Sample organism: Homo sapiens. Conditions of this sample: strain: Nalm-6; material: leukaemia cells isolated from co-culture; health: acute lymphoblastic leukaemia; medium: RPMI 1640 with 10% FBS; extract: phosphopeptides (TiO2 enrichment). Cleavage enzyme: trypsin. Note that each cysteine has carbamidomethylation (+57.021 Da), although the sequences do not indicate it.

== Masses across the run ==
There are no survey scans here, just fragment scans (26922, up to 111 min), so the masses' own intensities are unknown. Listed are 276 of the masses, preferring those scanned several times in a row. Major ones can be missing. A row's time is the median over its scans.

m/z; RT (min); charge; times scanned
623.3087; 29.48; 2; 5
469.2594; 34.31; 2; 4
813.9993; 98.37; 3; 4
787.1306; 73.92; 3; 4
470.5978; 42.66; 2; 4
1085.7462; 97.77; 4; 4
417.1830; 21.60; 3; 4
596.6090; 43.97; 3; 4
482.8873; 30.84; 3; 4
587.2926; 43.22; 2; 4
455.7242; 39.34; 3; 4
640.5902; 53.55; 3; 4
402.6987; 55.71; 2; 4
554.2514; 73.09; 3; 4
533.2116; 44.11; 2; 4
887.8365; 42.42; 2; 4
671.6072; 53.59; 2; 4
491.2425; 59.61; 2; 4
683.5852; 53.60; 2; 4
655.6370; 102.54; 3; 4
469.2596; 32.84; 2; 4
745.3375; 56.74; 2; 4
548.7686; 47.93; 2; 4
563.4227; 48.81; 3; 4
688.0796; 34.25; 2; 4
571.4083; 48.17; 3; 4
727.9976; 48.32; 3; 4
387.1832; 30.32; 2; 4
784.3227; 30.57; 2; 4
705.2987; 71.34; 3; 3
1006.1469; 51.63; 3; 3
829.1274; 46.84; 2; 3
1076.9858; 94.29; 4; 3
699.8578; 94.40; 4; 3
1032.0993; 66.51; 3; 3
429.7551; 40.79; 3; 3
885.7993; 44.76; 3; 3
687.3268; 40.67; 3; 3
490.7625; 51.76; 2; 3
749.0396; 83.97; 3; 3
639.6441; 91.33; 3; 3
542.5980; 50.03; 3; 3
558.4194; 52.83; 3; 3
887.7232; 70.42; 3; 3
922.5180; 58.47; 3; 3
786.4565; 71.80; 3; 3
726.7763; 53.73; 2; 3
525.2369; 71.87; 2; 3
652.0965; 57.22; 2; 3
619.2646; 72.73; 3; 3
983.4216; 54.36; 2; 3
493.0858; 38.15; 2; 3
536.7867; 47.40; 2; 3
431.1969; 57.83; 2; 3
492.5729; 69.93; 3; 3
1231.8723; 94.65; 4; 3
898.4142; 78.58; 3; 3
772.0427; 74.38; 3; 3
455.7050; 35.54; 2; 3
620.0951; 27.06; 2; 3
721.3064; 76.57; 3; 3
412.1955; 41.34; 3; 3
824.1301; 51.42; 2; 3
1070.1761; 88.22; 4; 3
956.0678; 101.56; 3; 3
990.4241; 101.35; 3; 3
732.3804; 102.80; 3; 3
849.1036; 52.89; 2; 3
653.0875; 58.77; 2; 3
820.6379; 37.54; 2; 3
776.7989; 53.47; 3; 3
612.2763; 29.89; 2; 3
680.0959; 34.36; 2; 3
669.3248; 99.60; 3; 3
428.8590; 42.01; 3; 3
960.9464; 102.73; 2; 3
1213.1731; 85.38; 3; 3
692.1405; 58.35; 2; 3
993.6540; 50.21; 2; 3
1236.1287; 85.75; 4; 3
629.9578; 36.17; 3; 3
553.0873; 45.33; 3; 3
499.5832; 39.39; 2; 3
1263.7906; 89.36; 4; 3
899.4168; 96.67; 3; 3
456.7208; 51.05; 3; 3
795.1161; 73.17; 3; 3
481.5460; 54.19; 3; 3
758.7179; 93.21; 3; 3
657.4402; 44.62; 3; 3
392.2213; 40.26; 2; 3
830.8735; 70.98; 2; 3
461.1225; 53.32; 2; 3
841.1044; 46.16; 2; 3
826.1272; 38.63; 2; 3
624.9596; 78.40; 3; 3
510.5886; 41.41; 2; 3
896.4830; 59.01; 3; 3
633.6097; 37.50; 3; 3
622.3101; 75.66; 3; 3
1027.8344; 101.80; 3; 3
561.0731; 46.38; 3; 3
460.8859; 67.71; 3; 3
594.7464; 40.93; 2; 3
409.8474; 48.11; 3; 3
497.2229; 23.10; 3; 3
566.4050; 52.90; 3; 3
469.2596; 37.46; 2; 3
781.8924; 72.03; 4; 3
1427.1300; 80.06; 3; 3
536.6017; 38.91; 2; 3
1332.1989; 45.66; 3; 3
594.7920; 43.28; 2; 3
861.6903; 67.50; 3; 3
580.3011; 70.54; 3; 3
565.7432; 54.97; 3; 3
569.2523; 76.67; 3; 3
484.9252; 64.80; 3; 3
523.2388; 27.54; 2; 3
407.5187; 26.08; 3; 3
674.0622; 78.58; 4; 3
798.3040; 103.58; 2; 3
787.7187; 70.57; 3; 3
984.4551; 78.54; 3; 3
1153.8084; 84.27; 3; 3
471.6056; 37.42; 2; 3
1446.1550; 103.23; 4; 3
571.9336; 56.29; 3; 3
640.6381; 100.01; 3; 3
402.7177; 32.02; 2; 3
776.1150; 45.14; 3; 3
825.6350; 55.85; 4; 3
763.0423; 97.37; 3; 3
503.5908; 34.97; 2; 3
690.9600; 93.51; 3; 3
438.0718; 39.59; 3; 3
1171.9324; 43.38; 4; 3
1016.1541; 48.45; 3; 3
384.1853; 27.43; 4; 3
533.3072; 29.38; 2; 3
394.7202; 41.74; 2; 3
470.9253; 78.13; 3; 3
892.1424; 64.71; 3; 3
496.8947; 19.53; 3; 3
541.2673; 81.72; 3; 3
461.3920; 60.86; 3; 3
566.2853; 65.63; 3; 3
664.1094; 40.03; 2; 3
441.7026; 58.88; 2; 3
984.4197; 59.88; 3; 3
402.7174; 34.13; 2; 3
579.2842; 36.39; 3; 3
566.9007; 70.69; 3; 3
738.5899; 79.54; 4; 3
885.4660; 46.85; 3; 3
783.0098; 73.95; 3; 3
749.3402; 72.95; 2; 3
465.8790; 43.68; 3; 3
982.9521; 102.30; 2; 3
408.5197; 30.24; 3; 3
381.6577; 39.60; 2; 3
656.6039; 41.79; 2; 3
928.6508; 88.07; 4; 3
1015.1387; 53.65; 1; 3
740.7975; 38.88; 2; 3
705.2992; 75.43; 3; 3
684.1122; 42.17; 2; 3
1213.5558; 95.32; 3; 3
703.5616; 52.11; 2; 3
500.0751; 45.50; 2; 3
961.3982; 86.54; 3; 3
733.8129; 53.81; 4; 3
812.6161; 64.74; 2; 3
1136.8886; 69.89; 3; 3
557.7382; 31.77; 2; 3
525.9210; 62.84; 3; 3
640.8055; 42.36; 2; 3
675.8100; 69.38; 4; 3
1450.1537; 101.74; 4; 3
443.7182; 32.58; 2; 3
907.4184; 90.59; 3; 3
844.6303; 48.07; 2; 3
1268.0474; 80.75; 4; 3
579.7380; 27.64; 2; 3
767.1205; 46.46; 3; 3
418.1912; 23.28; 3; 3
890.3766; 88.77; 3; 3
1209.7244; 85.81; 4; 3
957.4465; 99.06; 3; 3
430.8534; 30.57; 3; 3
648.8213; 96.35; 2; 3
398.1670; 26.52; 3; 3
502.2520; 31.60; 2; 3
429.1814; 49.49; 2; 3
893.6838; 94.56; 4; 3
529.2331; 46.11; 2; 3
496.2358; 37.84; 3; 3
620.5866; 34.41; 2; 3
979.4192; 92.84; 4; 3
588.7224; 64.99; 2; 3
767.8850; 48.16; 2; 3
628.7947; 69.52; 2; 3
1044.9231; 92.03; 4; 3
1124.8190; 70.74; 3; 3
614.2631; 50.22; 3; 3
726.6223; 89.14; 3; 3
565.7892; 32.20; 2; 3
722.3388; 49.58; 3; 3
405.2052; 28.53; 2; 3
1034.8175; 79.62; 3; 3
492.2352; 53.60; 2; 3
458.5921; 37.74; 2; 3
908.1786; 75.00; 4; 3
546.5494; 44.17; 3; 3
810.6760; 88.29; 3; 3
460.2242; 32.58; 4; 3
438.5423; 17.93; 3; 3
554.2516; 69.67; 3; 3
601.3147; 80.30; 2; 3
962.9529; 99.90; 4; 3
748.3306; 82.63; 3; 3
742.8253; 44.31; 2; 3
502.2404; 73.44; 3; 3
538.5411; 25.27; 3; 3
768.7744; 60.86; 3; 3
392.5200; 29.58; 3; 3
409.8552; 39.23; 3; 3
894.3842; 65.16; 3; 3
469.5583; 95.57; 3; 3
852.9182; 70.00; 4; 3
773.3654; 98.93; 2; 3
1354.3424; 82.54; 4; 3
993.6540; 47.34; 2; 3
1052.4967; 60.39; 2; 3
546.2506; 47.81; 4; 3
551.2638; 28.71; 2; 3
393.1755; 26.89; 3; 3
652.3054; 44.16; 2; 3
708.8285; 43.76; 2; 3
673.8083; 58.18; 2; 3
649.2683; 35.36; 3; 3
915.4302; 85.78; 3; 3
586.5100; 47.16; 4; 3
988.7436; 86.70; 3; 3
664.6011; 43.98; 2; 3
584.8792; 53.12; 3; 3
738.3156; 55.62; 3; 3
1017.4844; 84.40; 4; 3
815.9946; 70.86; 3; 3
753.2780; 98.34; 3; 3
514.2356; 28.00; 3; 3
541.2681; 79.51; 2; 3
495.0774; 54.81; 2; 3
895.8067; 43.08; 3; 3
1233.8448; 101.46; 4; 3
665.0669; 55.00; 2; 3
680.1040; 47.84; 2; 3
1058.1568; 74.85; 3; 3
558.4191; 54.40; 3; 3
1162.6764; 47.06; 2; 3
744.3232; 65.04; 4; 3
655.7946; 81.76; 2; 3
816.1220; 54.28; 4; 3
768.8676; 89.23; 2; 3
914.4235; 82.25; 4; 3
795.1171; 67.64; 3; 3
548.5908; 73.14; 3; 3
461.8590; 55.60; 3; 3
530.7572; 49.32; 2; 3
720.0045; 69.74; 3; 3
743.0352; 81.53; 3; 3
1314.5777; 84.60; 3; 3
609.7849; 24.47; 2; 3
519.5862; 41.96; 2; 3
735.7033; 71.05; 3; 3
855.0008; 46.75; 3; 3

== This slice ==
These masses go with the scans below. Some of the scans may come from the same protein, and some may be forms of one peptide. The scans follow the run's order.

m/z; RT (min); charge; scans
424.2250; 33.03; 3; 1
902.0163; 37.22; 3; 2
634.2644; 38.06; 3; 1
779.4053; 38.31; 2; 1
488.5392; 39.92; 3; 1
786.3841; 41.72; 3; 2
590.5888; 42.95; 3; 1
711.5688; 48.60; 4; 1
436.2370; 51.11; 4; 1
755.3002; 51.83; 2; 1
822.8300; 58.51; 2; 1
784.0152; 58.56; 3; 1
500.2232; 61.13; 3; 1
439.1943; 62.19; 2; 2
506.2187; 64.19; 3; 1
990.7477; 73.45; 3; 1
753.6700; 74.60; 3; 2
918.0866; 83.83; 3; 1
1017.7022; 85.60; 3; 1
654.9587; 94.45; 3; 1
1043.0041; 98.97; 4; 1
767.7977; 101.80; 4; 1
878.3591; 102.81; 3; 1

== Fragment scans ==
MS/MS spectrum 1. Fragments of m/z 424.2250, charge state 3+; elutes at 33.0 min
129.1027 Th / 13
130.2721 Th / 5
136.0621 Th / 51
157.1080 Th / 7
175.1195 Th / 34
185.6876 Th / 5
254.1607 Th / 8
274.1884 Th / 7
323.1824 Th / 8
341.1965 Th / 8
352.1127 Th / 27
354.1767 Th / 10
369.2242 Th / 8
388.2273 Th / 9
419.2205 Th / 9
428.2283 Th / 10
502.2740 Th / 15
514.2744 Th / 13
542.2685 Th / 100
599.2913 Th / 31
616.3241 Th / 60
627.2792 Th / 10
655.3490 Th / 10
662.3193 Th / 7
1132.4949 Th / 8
Matched peaks: y1+ +R at 175.1195 | y2+ +V at 274.1884 | y3+ +N at 388.2273 | y4+ +N at 502.2740 | y5+ +N at 616.3241 | b2+ +RP at 254.1607 | b3+ +S at 341.1965 | b4+ +S at 428.2283 | b5+ +N at 542.2685 | b6+ +L at 655.3490 | y1-H2O+ at 157.1080 | y5-NH3+ at 599.2913 | b3-H2O+ at 323.1824 | a5+ at 514.2744
Best candidate: RPSSNLNNNVR, confident
Protein: G patch domain-containing protein 2 (GPATCH2, Q9NW75)

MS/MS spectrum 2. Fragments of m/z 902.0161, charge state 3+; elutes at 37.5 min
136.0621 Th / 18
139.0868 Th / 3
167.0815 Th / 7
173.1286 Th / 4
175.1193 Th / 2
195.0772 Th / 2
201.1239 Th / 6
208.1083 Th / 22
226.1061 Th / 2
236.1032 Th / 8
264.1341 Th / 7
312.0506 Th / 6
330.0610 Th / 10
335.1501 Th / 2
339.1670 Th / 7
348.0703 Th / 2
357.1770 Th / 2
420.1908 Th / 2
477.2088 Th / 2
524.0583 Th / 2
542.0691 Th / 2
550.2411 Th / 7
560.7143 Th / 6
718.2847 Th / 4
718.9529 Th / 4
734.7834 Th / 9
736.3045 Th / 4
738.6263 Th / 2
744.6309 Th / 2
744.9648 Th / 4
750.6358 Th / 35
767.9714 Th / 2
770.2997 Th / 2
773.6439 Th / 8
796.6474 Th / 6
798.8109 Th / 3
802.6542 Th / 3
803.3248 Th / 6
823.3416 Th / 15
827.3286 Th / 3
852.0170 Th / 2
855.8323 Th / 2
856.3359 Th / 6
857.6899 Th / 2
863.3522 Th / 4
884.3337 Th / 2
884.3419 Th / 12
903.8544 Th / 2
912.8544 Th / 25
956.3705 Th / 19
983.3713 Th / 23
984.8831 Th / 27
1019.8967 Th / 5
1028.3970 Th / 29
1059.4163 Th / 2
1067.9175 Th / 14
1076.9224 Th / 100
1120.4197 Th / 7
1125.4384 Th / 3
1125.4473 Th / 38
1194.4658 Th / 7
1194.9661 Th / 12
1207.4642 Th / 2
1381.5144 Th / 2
Matched peaks: y1+ +R at 175.1193 | y2+ +C at 335.1501 | y4+ +SQ at 550.2411 | y7+ +SGE at 823.3416 | y8+ +C at 983.3713 | y9+ +H at 1120.4197 | y9++ at 560.7143 | y10+ +S at 1207.4642 | y12+ +SS at 1381.5144 | y13++ +S at 734.7834 | y14++ +A at 770.2997 | y15++ +G at 798.8109 | y16++ +G at 827.3286 | y17++ +G at 855.8323 | y18++ +G at 884.3419 | y19++ +G at 912.8544 | y20++ +S at 956.3705 | y22++ +SG at 1028.3970 | y23++ +P at 1076.9224 | y24++ +P at 1125.4473 | b2+ +LS at 201.1239 | b22++ at 984.8831 | y19-H2O++ at 903.8544 | y22-NH3++ at 1019.8967 | y23-H2O++ at 1067.9175 | b4-H3PO4+ at 357.1770 | b7-H2O+ at 718.2847 | a2+ at 173.1286 | int PPSG at 339.1670
Best candidate: LSSS[Phospho]PPSGSGGGGGASSSSHCSGESQCR, likely; or LSS[Phospho]SPPSGSGGGGGASSSSHCSGESQCR, unlikely
Protein: Nuclear protein AMMECR1 (AMMECR1, Q9Y4X0)

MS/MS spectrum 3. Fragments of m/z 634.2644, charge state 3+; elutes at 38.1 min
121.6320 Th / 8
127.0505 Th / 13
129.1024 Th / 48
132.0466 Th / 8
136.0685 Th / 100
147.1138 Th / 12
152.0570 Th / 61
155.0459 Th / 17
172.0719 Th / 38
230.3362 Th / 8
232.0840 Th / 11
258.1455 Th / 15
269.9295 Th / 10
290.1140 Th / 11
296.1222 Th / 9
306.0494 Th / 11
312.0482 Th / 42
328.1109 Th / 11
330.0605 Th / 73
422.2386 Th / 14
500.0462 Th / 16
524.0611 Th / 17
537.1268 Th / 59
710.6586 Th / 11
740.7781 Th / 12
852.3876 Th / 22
Matched peaks: y1+ +K at 147.1138 | y3+ +FQ at 422.2386 | y7+ at 852.3876 | b2+ +GN at 172.0719 | y1-H2O+ at 129.1024 | y2-NH3+ at 258.1455 | b2-NH3+ at 155.0459
Best candidate: GNYSGNNNNNSNNDFQK, probable
Protein: Thyroid hormone receptor-associated protein 3 (THRAP3, Q9Y2W1)

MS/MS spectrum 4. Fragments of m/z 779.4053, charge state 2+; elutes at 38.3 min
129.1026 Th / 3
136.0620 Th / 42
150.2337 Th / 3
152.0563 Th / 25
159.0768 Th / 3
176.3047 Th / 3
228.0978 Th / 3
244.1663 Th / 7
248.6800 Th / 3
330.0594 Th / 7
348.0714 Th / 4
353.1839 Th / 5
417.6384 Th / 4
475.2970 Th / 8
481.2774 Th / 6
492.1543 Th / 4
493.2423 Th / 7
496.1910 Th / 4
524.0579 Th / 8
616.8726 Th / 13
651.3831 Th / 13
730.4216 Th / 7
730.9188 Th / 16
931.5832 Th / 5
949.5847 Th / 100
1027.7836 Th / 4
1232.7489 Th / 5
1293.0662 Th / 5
Matched peaks: y2+ +PK at 244.1663 | y9+ at 949.5847 | y9++ at 475.2970 | y12+ +PSV at 1232.7489 | y12++ at 616.8726 | b2+ +SA at 159.0768 | y1-H2O+ at 129.1026 | y9-H2O+ at 931.5832 | y13-H3PO4++ at 651.3831 | b3-H3PO4+ at 228.0978 | b5-H2O+ at 492.1543 | p-H3PO4++ at 730.4216 | int PGPT at 353.1839 | int PGPTK at 481.2774
Best candidate: SAS[Phospho]PSVPGPTKPKPK, probable
Protein: Histone-lysine N-methyltransferase 2A (KMT2A, Q03164)

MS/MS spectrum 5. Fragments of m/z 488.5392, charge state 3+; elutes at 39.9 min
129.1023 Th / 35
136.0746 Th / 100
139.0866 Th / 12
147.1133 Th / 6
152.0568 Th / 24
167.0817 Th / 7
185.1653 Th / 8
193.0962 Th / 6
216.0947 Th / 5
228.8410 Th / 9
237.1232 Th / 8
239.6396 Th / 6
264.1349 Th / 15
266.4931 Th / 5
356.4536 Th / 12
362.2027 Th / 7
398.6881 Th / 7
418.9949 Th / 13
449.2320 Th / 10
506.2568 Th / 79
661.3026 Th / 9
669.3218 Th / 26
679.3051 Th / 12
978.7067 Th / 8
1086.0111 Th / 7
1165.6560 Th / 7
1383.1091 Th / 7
Matched peaks: y1+ +K at 147.1133 | y3+ +SQ at 362.2027 | y4+ +S at 449.2320 | y5+ +G at 506.2568 | y6+ +Y at 669.3218 | y1-H2O+ at 129.1023 | b2-H3PO4+ at 167.0817 | b3-H3PO4+ at 264.1349 | Imm-Y at 136.0746
Best candidate: S[Phospho]PPSTGSTYGSSQK, probable
Protein: Thyroid hormone receptor-associated protein 3 (THRAP3, Q9Y2W1)

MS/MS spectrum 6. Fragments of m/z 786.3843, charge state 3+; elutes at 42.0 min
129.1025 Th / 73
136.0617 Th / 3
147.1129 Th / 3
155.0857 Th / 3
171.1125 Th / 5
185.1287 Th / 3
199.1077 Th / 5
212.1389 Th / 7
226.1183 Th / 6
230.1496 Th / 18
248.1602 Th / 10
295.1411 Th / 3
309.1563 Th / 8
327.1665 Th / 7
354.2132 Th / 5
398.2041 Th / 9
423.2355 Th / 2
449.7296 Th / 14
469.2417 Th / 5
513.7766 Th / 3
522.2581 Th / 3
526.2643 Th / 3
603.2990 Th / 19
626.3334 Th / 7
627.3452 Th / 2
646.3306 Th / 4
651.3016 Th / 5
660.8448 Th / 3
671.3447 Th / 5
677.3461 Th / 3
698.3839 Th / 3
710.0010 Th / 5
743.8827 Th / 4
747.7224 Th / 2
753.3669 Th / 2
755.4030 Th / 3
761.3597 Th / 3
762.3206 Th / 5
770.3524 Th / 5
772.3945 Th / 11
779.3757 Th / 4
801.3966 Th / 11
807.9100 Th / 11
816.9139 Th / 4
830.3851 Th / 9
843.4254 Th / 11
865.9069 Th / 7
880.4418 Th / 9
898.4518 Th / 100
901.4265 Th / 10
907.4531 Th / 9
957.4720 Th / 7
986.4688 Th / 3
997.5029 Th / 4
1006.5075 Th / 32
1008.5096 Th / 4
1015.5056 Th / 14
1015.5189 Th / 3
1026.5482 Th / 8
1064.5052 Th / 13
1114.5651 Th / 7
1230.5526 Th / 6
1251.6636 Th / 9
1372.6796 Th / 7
Matched peaks: y1+ +K at 147.1129 | y2+ +T at 248.1602 | y5+ +PEE at 603.2990 | y7+ +PT at 801.3966 | y8+ +P at 898.4518 | y8++ at 449.7296 | y9+ +K at 1026.5482 | y9++ at 513.7766 | y11+ +PQ at 1251.6636 | y11++ at 626.3334 | y15++ at 830.3851 | y16++ +A at 865.9069 | y17++ +A at 901.4265 | y20++ +PTQ at 1064.5052 | y20+++ at 710.0010 | b2+ +TK at 230.1496 | b6+ at 627.3452 | b7+ +A at 698.3839 | b8+ +G at 755.4030 | y1-H2O+ at 129.1025 | y8-H2O+ at 880.4418 | y12-H3PO4++ at 660.8448 | y16-H3PO4++ at 816.9139 | y20-H3PO4++ at 1015.5189 | b2-H2O+ at 212.1389 | b11-H3PO4+ at 1008.5096 | b20-H3PO4++ at 1006.5075 | int PT-CO at 171.1125 | int PT at 199.1077 | int PQ at 226.1183 | int PTQ-H2O at 309.1563 | int PTQ at 327.1665 | int PQK at 354.2132 | int PTQA at 398.2041 | int PTQAA at 469.2417 | int PPTPE at 522.2581 | int PTQAAG at 526.2643 | int PPTPEE at 651.3016
Best candidate: TKPTQAAGPSS[Phospho]PQKPPTPEETK, probable
Protein: DNA repair protein XRCC1 (XRCC1, P18887)

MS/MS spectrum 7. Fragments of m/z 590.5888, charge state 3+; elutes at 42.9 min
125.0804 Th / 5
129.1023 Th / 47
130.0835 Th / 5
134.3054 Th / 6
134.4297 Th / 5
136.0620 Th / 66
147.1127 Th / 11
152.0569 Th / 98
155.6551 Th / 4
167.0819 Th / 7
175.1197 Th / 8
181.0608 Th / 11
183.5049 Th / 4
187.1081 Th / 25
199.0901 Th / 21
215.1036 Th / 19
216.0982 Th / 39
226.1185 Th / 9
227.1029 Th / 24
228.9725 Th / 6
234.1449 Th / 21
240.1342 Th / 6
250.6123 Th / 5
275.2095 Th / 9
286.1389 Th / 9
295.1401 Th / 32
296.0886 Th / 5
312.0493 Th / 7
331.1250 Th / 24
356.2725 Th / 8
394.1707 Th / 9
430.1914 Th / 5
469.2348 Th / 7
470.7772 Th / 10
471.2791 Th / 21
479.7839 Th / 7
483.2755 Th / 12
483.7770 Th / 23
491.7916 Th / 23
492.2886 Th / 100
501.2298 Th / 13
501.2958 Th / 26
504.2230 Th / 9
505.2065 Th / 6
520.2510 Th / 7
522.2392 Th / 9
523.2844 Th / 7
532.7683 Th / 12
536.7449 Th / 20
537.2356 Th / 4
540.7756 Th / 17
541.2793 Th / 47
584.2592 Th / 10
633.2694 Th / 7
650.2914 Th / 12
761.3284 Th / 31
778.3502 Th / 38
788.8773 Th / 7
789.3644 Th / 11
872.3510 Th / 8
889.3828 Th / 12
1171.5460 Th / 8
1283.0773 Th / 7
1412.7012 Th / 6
Matched peaks: y1+ +K at 147.1127 | y2+ +S at 234.1449 | y3+ +C at 394.1707 | y4+ +Q at 522.2392 | y5+ +Q at 650.2914 | y6+ +Q at 778.3502 | b2+ +SQ at 216.0982 | b3+ +D at 331.1250 | b4+ +V at 430.1914 | b5+ +A at 501.2298 | y1-H2O+ at 129.1023 | y4-H2O+ at 504.2230 | y4-NH3+ at 505.2065 | y5-NH3+ at 633.2694 | y6-NH3+ at 761.3284 | y7-NH3+ at 889.3828 | y9-H3PO4++ at 536.7449 | y10-H3PO4+ at 1171.5460 | int DVA at 286.1389
Best candidate: SQDVAVS[Phospho]PQQQQCSK, confident
Protein: Enhancer of mRNA-decapping protein 3 (EDC3, Q96F86)

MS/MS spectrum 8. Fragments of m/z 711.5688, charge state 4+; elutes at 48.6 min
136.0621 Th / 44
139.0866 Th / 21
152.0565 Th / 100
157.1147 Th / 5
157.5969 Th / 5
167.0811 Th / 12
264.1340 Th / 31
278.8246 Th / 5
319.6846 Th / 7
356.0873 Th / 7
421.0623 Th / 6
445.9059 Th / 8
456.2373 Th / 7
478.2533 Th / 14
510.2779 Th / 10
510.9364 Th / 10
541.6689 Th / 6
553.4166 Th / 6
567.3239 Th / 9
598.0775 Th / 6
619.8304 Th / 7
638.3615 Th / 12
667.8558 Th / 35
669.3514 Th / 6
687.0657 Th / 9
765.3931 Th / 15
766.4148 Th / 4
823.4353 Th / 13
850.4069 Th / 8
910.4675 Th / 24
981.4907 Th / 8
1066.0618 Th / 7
Matched peaks: y4+ at 567.3239 | y5+ +A at 638.3615 | y5++ at 319.6846 | y7+ +GA at 766.4148 | y8+ +G at 823.4353 | y9+ +S at 910.4675 | b2-H3PO4+ at 167.0811 | b3-H3PO4+ at 264.1340
Best candidate: S[Phospho]PPSTGSTYGSSQKEESAASGGAAYTKR with an M+1 precursor, likely
Protein: Thyroid hormone receptor-associated protein 3 (THRAP3, Q9Y2W1), if the peptide is right

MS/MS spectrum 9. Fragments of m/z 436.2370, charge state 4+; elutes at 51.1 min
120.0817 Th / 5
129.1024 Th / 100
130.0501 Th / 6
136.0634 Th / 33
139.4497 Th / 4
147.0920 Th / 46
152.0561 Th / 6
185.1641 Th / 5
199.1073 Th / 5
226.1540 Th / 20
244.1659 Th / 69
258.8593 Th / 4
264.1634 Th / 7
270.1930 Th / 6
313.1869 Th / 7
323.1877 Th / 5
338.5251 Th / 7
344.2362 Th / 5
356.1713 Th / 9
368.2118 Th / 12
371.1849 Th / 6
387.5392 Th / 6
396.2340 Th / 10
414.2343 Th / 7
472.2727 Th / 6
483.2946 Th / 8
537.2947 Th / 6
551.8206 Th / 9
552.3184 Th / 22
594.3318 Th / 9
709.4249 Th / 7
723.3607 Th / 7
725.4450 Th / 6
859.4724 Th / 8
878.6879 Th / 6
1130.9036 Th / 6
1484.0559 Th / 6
Matched peaks: y2+ +PK at 244.1659 | y5++ +PSV at 264.1634 | b4+ at 414.2343 | y1-H2O+ at 129.1024 | y2-H2O+ at 226.1540 | y7-H3PO4+ at 709.4249 | y11-H3PO4++ at 551.8206 | b4-NH3++ at 199.1073 | int PSK at 313.1869
Best candidate: KTPSKPPAQLS[Phospho]PSVPK, probable
Protein: DNA repair protein XRCC1 (XRCC1, P18887)

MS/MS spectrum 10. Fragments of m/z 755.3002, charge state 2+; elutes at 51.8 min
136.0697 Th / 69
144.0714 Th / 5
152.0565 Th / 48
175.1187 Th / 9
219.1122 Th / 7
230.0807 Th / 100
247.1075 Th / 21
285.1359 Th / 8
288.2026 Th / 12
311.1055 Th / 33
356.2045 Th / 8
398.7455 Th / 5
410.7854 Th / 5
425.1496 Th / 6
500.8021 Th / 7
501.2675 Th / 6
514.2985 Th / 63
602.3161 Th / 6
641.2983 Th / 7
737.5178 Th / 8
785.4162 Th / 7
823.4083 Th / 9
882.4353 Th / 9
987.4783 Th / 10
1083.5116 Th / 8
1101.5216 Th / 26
Matched peaks: y1+ +R at 175.1187 | y2+ +L at 288.2026 | y4+ +PE at 514.2985 | b2+ +YM[Oxidation] at 311.1055 | b3+ +N at 425.1496 | y7-H3PO4+ at 785.4162 | y9-H3PO4+ at 987.4783 | y10-H3PO4+ at 1101.5216 | b2-CH4SO+ at 247.1075
Best candidate: YM[Oxidation]NSDTTS[Phospho]PELR, possible; or YM[Oxidation]NSDT[Phospho]TSPELR, unlikely; or YM[Oxidation]NSDTT[Phospho]SPELR, unlikely
Protein: Paired amphipathic helix protein Sin3a (SIN3A, Q96ST3)

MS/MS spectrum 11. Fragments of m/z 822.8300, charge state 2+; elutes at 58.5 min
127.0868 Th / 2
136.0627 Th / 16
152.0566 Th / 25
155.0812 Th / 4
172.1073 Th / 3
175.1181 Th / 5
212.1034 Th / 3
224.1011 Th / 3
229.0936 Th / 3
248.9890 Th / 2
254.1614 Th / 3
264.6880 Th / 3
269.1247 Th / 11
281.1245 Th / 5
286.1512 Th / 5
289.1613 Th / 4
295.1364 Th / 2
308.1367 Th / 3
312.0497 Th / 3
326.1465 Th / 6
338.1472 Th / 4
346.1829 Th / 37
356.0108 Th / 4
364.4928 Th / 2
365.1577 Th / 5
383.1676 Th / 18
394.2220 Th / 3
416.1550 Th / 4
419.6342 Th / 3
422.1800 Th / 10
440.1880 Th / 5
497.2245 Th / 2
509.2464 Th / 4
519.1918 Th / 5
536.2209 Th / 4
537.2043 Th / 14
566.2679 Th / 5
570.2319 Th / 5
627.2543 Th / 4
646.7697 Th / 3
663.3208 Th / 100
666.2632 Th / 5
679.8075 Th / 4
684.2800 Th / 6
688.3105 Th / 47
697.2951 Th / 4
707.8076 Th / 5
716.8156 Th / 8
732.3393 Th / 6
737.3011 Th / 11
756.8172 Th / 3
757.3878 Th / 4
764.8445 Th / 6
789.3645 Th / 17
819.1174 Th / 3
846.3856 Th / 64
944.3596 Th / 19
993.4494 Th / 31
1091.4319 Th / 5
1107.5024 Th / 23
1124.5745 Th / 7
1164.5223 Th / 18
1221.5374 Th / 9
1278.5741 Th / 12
Matched peaks: y1+ +R at 175.1181 | y3+ +GG at 289.1613 | y4+ +G at 346.1829 | y5+ +Y at 509.2464 | y6+ +G at 566.2679 | y7+ +P at 663.3208 | y10+ +GGS[Phospho] at 944.3596 | y11+ +F at 1091.4319 | y16++ at 737.3011 | b4+ at 269.1247 | b5+ +G at 326.1465 | b6+ +G at 383.1676 | b7+ +G at 440.1880 | y8-H3PO4+ at 732.3393 | y9-H3PO4+ at 789.3645 | y10-H3PO4+ at 846.3856 | y11-H3PO4+ at 993.4494 | y12-H3PO4+ at 1107.5024 | y13-H3PO4+ at 1164.5223 | y14-H3PO4+ at 1221.5374 | y16-H3PO4++ at 688.3105 | y17-H3PO4++ at 716.8156 | b5-H2O+ at 308.1367 | b6-H2O+ at 365.1577 | b7-H2O+ at 422.1800 | b8-H2O+ at 536.2209 | b8-NH3+ at 537.2043 | b9-NH3+ at 684.2800 | int GP-CO at 127.0868 | int GP at 155.0812 | int GGP at 212.1034 | int GGN at 229.0936
Best candidate: GGGPGGGNFGGS[Phospho]PGYGGGR, confident
Protein: Heterogeneous nuclear ribonucleoproteins A2/B1 (HNRNPA2B1, P22626)

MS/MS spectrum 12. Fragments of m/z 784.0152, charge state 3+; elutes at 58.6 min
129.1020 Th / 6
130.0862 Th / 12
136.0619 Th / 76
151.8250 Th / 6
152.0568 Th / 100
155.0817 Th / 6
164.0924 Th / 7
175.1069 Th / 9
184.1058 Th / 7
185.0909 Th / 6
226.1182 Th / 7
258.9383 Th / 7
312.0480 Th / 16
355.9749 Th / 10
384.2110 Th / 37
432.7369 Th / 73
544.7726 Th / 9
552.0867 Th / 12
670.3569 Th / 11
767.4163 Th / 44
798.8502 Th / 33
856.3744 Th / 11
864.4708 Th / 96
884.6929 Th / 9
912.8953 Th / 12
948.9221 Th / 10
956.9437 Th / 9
Matched peaks: y8+ at 670.3569 | y9+ +P at 767.4163 | y9++ at 384.2110 | y10+ +P at 864.4708 | y10++ at 432.7369 | int GP at 155.0817 | int PS at 185.0909 | int QP at 226.1182
Best candidate: GGGGPGGGGPGGGS[Phospho]AGGPSQPPGGGGPGIR, unlikely; or GGGGPGGGGPGGGSAGGPS[Phospho]QPPGGGGPGIR, unlikely
Protein: Far upstream element-binding protein 2 (KHSRP, Q92945), if the peptide is right

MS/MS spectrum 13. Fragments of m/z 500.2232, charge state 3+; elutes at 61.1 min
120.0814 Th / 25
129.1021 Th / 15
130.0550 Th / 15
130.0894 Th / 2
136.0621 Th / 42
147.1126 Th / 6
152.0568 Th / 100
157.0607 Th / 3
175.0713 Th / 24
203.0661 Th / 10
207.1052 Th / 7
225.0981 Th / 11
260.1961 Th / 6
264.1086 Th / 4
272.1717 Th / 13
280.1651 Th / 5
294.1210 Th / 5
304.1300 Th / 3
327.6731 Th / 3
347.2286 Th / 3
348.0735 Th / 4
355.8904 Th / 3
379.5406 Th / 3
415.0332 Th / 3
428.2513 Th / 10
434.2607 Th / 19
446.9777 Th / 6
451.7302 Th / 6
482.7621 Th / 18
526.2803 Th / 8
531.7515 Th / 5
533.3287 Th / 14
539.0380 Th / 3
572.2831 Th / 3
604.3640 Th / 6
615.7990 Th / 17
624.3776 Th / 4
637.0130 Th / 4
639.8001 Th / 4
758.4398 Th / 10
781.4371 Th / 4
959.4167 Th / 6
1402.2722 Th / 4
Matched peaks: y1+ +K at 147.1126 | y2+ +L at 260.1961 | y3+ +S at 347.2286 | y4+ +S at 434.2607 | y5+ +V at 533.3287 | y6+ +A at 604.3640 | y8+ +PG at 758.4398 | y10++ +HS[Phospho] at 531.7515 | b2+ +DS at 203.0661 | y1-H2O+ at 129.1021 | y10-H3PO4++ at 482.7621 | y11-H3PO4++ at 526.2803 | y12-H2O++ at 639.8001 | a2+ at 175.0713 | Imm-F at 120.0814
Best candidate: DSFSHS[Phospho]PGAVSSLK, confident
Protein: WD repeat and coiled-coil-containing protein (WDCP, Q9H6R7)

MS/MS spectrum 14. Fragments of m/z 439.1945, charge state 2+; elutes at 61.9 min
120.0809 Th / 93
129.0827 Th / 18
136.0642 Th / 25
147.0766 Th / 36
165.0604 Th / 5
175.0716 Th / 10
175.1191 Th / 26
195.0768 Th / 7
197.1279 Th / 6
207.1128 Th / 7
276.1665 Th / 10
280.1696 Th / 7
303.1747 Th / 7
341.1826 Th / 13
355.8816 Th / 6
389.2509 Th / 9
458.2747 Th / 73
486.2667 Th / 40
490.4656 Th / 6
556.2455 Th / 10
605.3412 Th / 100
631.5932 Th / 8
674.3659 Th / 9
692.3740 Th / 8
Matched peaks: y1+ +R at 175.1191 | y2+ +T at 276.1665 | y3+ +I at 389.2509 | y4+ +S[Phospho] at 556.2455 | b2+ +SS at 175.0716 | y4-H3PO4+ at 458.2747 | y5-H3PO4+ at 605.3412 | y5-H3PO4++ at 303.1747 | y6-H3PO4+ at 692.3740 | a2+ at 147.0766 | Imm-F at 120.0809
Best candidate: SSFS[Phospho]ITR, confident
Protein: Thyroid hormone receptor-associated protein 3 (THRAP3, Q9Y2W1)

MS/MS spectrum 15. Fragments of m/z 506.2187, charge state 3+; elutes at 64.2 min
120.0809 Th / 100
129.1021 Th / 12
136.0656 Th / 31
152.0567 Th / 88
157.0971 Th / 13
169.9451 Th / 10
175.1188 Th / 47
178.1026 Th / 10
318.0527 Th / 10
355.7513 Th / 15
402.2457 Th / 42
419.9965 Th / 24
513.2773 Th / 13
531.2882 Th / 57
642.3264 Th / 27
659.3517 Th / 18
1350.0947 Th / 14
Matched peaks: y1+ +R at 175.1188 | y3+ +NL at 402.2457 | y4+ +E at 531.2882 | y5+ +Q at 659.3517 | y4-H2O+ at 513.2773 | y5-NH3+ at 642.3264 | Imm-F at 120.0809
Best candidate: S[Phospho]PSGSAFGSQENLR, likely; or SPS[Phospho]GSAFGSQENLR, unlikely; or SPSGS[Phospho]AFGSQENLR, unlikely
Protein: Dedicator of cytokinesis protein 7 (DOCK7, Q96N67)

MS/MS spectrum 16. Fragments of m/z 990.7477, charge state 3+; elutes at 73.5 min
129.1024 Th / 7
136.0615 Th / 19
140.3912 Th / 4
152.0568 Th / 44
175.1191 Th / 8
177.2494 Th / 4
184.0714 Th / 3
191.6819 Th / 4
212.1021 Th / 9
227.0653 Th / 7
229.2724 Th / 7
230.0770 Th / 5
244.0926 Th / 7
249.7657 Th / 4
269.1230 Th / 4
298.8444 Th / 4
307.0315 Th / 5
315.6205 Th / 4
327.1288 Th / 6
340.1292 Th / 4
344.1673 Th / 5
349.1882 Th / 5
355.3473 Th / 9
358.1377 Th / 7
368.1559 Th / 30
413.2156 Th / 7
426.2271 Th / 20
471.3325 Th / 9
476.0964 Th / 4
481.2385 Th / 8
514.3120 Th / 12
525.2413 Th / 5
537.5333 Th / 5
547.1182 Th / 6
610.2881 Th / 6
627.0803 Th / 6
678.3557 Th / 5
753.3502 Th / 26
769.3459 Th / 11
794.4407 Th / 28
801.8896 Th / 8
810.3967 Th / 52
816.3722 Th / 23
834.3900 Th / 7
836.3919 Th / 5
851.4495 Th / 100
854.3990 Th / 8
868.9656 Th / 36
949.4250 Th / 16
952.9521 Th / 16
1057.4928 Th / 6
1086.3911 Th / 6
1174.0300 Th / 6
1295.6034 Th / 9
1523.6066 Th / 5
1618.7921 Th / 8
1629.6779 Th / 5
Matched peaks: y1+ +R at 175.1191 | y4+ +PNK at 514.3120 | y8+ at 949.4250 | b2+ +ND at 230.0770 | b3+ +Q at 358.1377 | y6-H3PO4++ at 349.1882 | y8-H3PO4+ at 851.4495 | y8-H3PO4++ at 426.2271 | y13-H3PO4+ at 1295.6034 | y16-H3PO4++ at 810.3967 | b3-H2O+ at 340.1292 | int GDPG at 327.1288
Best candidate: NDQDTWDYTNPNLSGQGDPGS[Phospho]NPNKR, probable
Protein: Heterogeneous nuclear ribonucleoprotein L (HNRNPL, P14866)

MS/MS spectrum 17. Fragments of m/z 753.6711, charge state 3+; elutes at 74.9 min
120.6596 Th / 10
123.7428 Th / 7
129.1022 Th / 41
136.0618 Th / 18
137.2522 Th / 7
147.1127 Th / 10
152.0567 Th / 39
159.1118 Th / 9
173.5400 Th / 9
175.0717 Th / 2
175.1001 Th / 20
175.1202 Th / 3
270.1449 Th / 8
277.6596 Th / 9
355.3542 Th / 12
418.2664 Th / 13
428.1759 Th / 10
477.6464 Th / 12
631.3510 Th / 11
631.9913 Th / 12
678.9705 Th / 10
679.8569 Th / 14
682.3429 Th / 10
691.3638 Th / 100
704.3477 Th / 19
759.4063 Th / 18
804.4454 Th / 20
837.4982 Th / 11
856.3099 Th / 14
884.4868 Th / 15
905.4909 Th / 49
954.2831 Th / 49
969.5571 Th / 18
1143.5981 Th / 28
Matched peaks: y1+ +K at 147.1127 | y3++ +AV at 159.1118 | y4+ +T at 418.2664 | y7+ +GDT at 691.3638 | y8+ +L at 804.4454 | y9+ +T at 905.4909 | b2+ +SS at 175.0717 | b9+ at 954.2831 | b9++ at 477.6464 | y1-H2O+ at 129.1022 | b9-H3PO4+ at 856.3099
Best candidate: SSSHDS[Phospho]GTDITSVTLGDTTAVK, unlikely; or SSS[Phospho]HDSGTDITSVTLGDTTAVK, unlikely; or SS[Phospho]SHDSGTDITSVTLGDTTAVK, unlikely; or S[Phospho]SSHDSGTDITSVTLGDTTAVK, unlikely
Protein: Histone-lysine N-methyltransferase 2A (KMT2A, Q03164)

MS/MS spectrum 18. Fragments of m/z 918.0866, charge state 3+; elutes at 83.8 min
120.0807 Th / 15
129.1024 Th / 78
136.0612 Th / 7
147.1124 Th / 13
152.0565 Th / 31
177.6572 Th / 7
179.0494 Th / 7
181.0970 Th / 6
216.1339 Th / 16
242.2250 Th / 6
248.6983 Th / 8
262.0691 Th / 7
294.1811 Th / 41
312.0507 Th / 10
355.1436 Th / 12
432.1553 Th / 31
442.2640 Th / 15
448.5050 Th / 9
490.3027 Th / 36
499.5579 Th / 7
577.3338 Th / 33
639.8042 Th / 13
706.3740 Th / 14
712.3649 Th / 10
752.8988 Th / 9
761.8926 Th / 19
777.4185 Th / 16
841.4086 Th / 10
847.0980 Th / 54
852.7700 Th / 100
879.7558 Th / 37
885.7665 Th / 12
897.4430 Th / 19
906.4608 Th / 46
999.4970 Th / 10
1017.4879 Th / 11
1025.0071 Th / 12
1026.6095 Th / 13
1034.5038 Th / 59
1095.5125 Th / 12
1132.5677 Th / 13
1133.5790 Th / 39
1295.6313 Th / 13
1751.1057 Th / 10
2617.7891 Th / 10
Matched peaks: y1+ +K at 147.1124 | y2+ +F at 294.1811 | y4+ +PV at 490.3027 | y5+ +S at 577.3338 | y6+ +E at 706.3740 | y7+ +A at 777.4185 | y8+ +E at 906.4608 | y9+ +Q at 1034.5038 | y10+ +V at 1133.5790 | y1-H2O+ at 129.1024 | y9-NH3+ at 1017.4879 | b9-H3PO4+ at 897.4430 | Imm-F at 120.0807
Best candidate: EGALS[Phospho]RVSDES[Phospho]LSKVQEAESPVFK, unlikely; or EGALS[Phospho]RVSDESLS[Phospho]KVQEAESPVFK, unlikely; or EGALSRVS[Phospho]DES[Phospho]LSKVQEAESPVFK, unlikely; or EGALSRVS[Phospho]DESLS[Phospho]KVQEAESPVFK, unlikely
Protein: Sodium-dependent phosphate transporter 2 (SLC20A2, Q08357)

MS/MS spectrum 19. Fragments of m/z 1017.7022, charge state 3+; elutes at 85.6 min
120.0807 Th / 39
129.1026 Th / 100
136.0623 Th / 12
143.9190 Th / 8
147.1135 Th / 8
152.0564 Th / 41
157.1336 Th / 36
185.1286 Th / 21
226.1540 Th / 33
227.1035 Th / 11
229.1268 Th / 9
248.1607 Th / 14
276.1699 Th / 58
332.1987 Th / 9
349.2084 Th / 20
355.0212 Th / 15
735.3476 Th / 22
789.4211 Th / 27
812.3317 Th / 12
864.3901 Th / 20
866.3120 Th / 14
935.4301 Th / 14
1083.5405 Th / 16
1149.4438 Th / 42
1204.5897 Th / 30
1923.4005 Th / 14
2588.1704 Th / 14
Matched peaks: y1+ +K at 147.1135 | y2+ +T at 248.1607 | y3+ +T at 349.2084 | y6+ +EEQ at 735.3476 | y7+ +E at 864.3901 | y8+ +A at 935.4301 | b2+ +AL at 185.1286 | b3+ +F at 332.1987 | y1-H2O+ at 129.1026 | a2+ at 157.1336 | Imm-F at 120.0807
Best candidate: ALFKPPEDS[Phospho]QDDES[Phospho]DS[Phospho]DAEEEQTTK, likely
Protein: THO complex subunit 5 (THOC5, Q13769), if the peptide is right

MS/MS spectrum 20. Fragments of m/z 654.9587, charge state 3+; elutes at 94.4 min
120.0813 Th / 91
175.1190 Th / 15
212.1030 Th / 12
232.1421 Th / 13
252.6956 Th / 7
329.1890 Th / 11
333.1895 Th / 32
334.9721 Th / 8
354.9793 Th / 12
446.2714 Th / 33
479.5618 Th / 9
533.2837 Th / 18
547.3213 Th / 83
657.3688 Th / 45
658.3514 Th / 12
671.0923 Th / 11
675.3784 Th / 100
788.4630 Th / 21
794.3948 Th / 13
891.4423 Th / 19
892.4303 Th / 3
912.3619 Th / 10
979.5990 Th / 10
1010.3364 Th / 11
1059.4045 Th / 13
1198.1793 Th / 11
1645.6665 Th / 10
Matched peaks: y1+ +R at 175.1190 | y2+ +G at 232.1421 | y3+ +T at 333.1895 | y4+ +L at 446.2714 | y5+ +T at 547.3213 | y6+ +Q at 675.3784 | y7+ +L at 788.4630 | y6-H2O+ at 657.3688 | y6-NH3+ at 658.3514 | y6-H2O++ at 329.1890 | b9-H2O+ at 1010.3364 | Imm-F at 120.0813
Best candidate: MS[Phospho]SHTETSSFLQTLTGR, unlikely; or MSS[Phospho]HTETSSFLQTLTGR, unlikely; or MSSHTETS[Phospho]SFLQTLTGR, unlikely; or MSSHTET[Phospho]SSFLQTLTGR, unlikely
Protein: Dedicator of cytokinesis protein 7 (DOCK7, Q96N67), if the peptide is right

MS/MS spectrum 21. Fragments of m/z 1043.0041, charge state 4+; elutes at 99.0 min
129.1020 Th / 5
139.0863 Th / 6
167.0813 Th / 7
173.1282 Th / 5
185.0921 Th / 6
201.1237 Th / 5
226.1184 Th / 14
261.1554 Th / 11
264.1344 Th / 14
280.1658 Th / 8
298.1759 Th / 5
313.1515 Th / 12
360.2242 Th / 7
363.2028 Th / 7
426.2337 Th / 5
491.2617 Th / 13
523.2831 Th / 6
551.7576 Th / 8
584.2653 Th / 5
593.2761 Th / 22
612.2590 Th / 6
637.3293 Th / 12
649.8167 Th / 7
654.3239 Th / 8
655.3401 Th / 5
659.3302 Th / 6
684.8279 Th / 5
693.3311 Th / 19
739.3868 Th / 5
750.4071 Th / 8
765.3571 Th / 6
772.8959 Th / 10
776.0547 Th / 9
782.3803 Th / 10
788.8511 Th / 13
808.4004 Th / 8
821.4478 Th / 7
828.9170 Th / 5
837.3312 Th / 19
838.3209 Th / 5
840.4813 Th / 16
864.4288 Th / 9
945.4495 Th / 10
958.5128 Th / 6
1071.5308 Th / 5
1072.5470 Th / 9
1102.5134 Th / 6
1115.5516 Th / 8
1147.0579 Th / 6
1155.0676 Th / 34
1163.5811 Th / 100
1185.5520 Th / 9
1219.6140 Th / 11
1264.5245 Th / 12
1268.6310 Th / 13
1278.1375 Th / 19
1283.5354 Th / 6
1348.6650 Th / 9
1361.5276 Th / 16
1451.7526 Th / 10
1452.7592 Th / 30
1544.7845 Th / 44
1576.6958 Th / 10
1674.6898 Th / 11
Matched peaks: y2+ +NK at 261.1554 | y3+ +V at 360.2242 | y4+ +Y at 523.2831 | y5+ +N at 637.3293 | y6+ +I at 750.4071 | y7+ +A at 821.4478 | y8+ +H at 958.5128 | y9+ +N at 1072.5470 | y10+ +F at 1219.6140 | y11+ +E at 1348.6650 | y13+ +PV at 1544.7845 | y13++ at 772.8959 | y18++ at 1071.5308 | y20++ +PS at 1163.5811 | y20+++ at 776.0547 | y23++ +GTA at 1278.1375 | y1-H2O+ at 129.1020 | y20-NH3++ at 1155.0676 | b2-H3PO4+ at 167.0813 | b3-H3PO4+ at 264.1344 | b4-H3PO4+ at 363.2028 | b5-H3PO4+ at 491.2617 | b10-H3PO4+ at 1102.5134 | b10-H3PO4++ at 551.7576 | b11-H2O+ at 1283.5354 | int VT-CO at 173.1282 | int PS at 185.0921 | int VT at 201.1237 | int QP at 226.1184 | int PVT-H2O at 280.1658 | int PVT at 298.1759 | int PSLQ at 426.2337 | int PSLQNN at 654.3239
Best candidate: S[Phospho]PPVQPHT[Phospho]PVTISLGTAPSLQNNQPVEFNHAINYVNK, probable
Protein: Paired amphipathic helix protein Sin3a (SIN3A, Q96ST3)

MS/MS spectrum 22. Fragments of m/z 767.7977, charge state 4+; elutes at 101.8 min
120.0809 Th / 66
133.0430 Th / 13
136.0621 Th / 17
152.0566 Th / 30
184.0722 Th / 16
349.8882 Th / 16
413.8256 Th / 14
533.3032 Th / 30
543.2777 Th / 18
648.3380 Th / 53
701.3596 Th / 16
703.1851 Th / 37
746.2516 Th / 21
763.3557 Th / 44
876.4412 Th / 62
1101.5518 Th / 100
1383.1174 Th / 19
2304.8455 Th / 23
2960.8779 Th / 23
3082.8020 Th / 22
Matched peaks: y5+ at 533.3032 | y7+ +DD at 763.3557 | y8+ +L at 876.4412 | y10+ +PQ at 1101.5518 | b11++ at 703.1851 | b13-H3PO4++ at 746.2516 | Imm-F at 120.0809 | Imm-C(cam) at 133.0430
Best candidate: AMDNHS[Phospho]DS[Phospho]EEELAAFCPQLDDSTVAR, probable
Protein: Reticulophagy regulator 3 (RETREG3, Q86VR2)

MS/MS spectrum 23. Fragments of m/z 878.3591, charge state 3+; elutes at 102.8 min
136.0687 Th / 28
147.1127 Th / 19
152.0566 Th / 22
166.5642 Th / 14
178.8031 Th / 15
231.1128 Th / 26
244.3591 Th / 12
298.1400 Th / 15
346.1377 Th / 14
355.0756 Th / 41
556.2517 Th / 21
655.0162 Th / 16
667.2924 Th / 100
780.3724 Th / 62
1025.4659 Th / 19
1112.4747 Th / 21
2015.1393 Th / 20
Matched peaks: y1+ +K at 147.1127 | y5+ at 667.2924 | y6+ +I at 780.3724 | y8+ +NM at 1025.4659 | y9+ +S at 1112.4747 | b3-NH3+ at 346.1377
Best candidate: QFSPSGYLS[Phospho]DTEESNMICQTMK, unlikely; or QFSPS[Phospho]GYLSDTEESNMICQTMK, unlikely; or QFSPSGYLSDT[Phospho]EESNMICQTMK, unlikely; or QFSPSGY[Phospho]LSDTEESNMICQTMK, unlikely
Protein: Centrosomal protein of 152 kDa (CEP152, O94986), if the peptide is right

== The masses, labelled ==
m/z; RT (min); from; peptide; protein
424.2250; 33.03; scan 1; RPSSNLNNNVR; GPATCH2
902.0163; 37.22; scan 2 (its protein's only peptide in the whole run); LSSS[Phospho]PPSGSGGGGGASSSSHCSGESQCR (site uncertain); AMMECR1 (rests on one peptide)
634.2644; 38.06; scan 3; GNYSGNNNNNSNNDFQK; THRAP3
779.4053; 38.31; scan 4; SAS[Phospho]PSVPGPTKPKPK; KMT2A
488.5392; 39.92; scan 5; S[Phospho]PPSTGSTYGSSQK; THRAP3
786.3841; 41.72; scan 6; TKPTQAAGPSS[Phospho]PQKPPTPEETK; XRCC1
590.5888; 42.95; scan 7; SQDVAVS[Phospho]PQQQQCSK; EDC3
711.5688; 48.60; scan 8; S[Phospho]PPSTGSTYGSSQKEESAASGGAAYTKR with an M+1 precursor (uncertain); THRAP3, if the peptide is right
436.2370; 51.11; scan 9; KTPSKPPAQLS[Phospho]PSVPK; XRCC1
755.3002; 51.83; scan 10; YM[Oxidation]NSDTTS[Phospho]PELR (site uncertain); SIN3A
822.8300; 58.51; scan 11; GGGPGGGNFGGS[Phospho]PGYGGGR; HNRNPA2B1
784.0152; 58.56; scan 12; GGGGPGGGGPGGGS[Phospho]AGGPSQPPGGGGPGIR (only a guess); KHSRP, if the peptide is right
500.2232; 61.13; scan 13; DSFSHS[Phospho]PGAVSSLK; WDCP
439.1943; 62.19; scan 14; SSFS[Phospho]ITR; THRAP3
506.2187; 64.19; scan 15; S[Phospho]PSGSAFGSQENLR (site uncertain); DOCK7
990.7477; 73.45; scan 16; NDQDTWDYTNPNLSGQGDPGS[Phospho]NPNKR; HNRNPL
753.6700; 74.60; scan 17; SSSHDS[Phospho]GTDITSVTLGDTTAVK (site uncertain); KMT2A
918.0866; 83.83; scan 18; EGALS[Phospho]RVSDES[Phospho]LSKVQEAESPVFK (site uncertain); SLC20A2
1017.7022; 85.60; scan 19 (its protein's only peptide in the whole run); ALFKPPEDS[Phospho]QDDES[Phospho]DS[Phospho]DAEEEQTTK (uncertain); THOC5, if the peptide is right (rests on one peptide)
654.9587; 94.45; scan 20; MS[Phospho]SHTETSSFLQTLTGR (only a guess); DOCK7, if the peptide is right
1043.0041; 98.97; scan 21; S[Phospho]PPVQPHT[Phospho]PVTISLGTAPSLQNNQPVEFNHAINYVNK; SIN3A
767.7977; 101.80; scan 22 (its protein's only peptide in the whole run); AMDNHS[Phospho]DS[Phospho]EEELAAFCPQLDDSTVAR; RETREG3 (rests on one peptide)
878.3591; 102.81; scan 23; QFSPSGYLS[Phospho]DTEESNMICQTMK (only a guess); CEP152, if the peptide is right

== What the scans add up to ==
- Scans 3, 5 and 14: 3 peptides of Thyroid hormone receptor-associated protein 3 (THRAP3, Q9Y2W1). These scans cover residues 320-333, 559-565 and 846-862 of its 955 residues. Scan 8 may belong here too.
- Scans 4 and 17: 2 peptides of Histone-lysine N-methyltransferase 2A (KMT2A, Q03164). These scans cover residues 936-957 and 3525-3539 of its 3969 residues.
- Scans 6 and 9: 2 peptides of DNA repair protein XRCC1 (XRCC1, P18887). These scans cover residues 256-271 and 437-458 of its 633 residues.
- Scans 10 and 21: 2 peptides of Paired amphipathic helix protein Sin3a (SIN3A, Q96ST3). These scans cover residues 277-313 and 1105-1116 of its 1273 residues.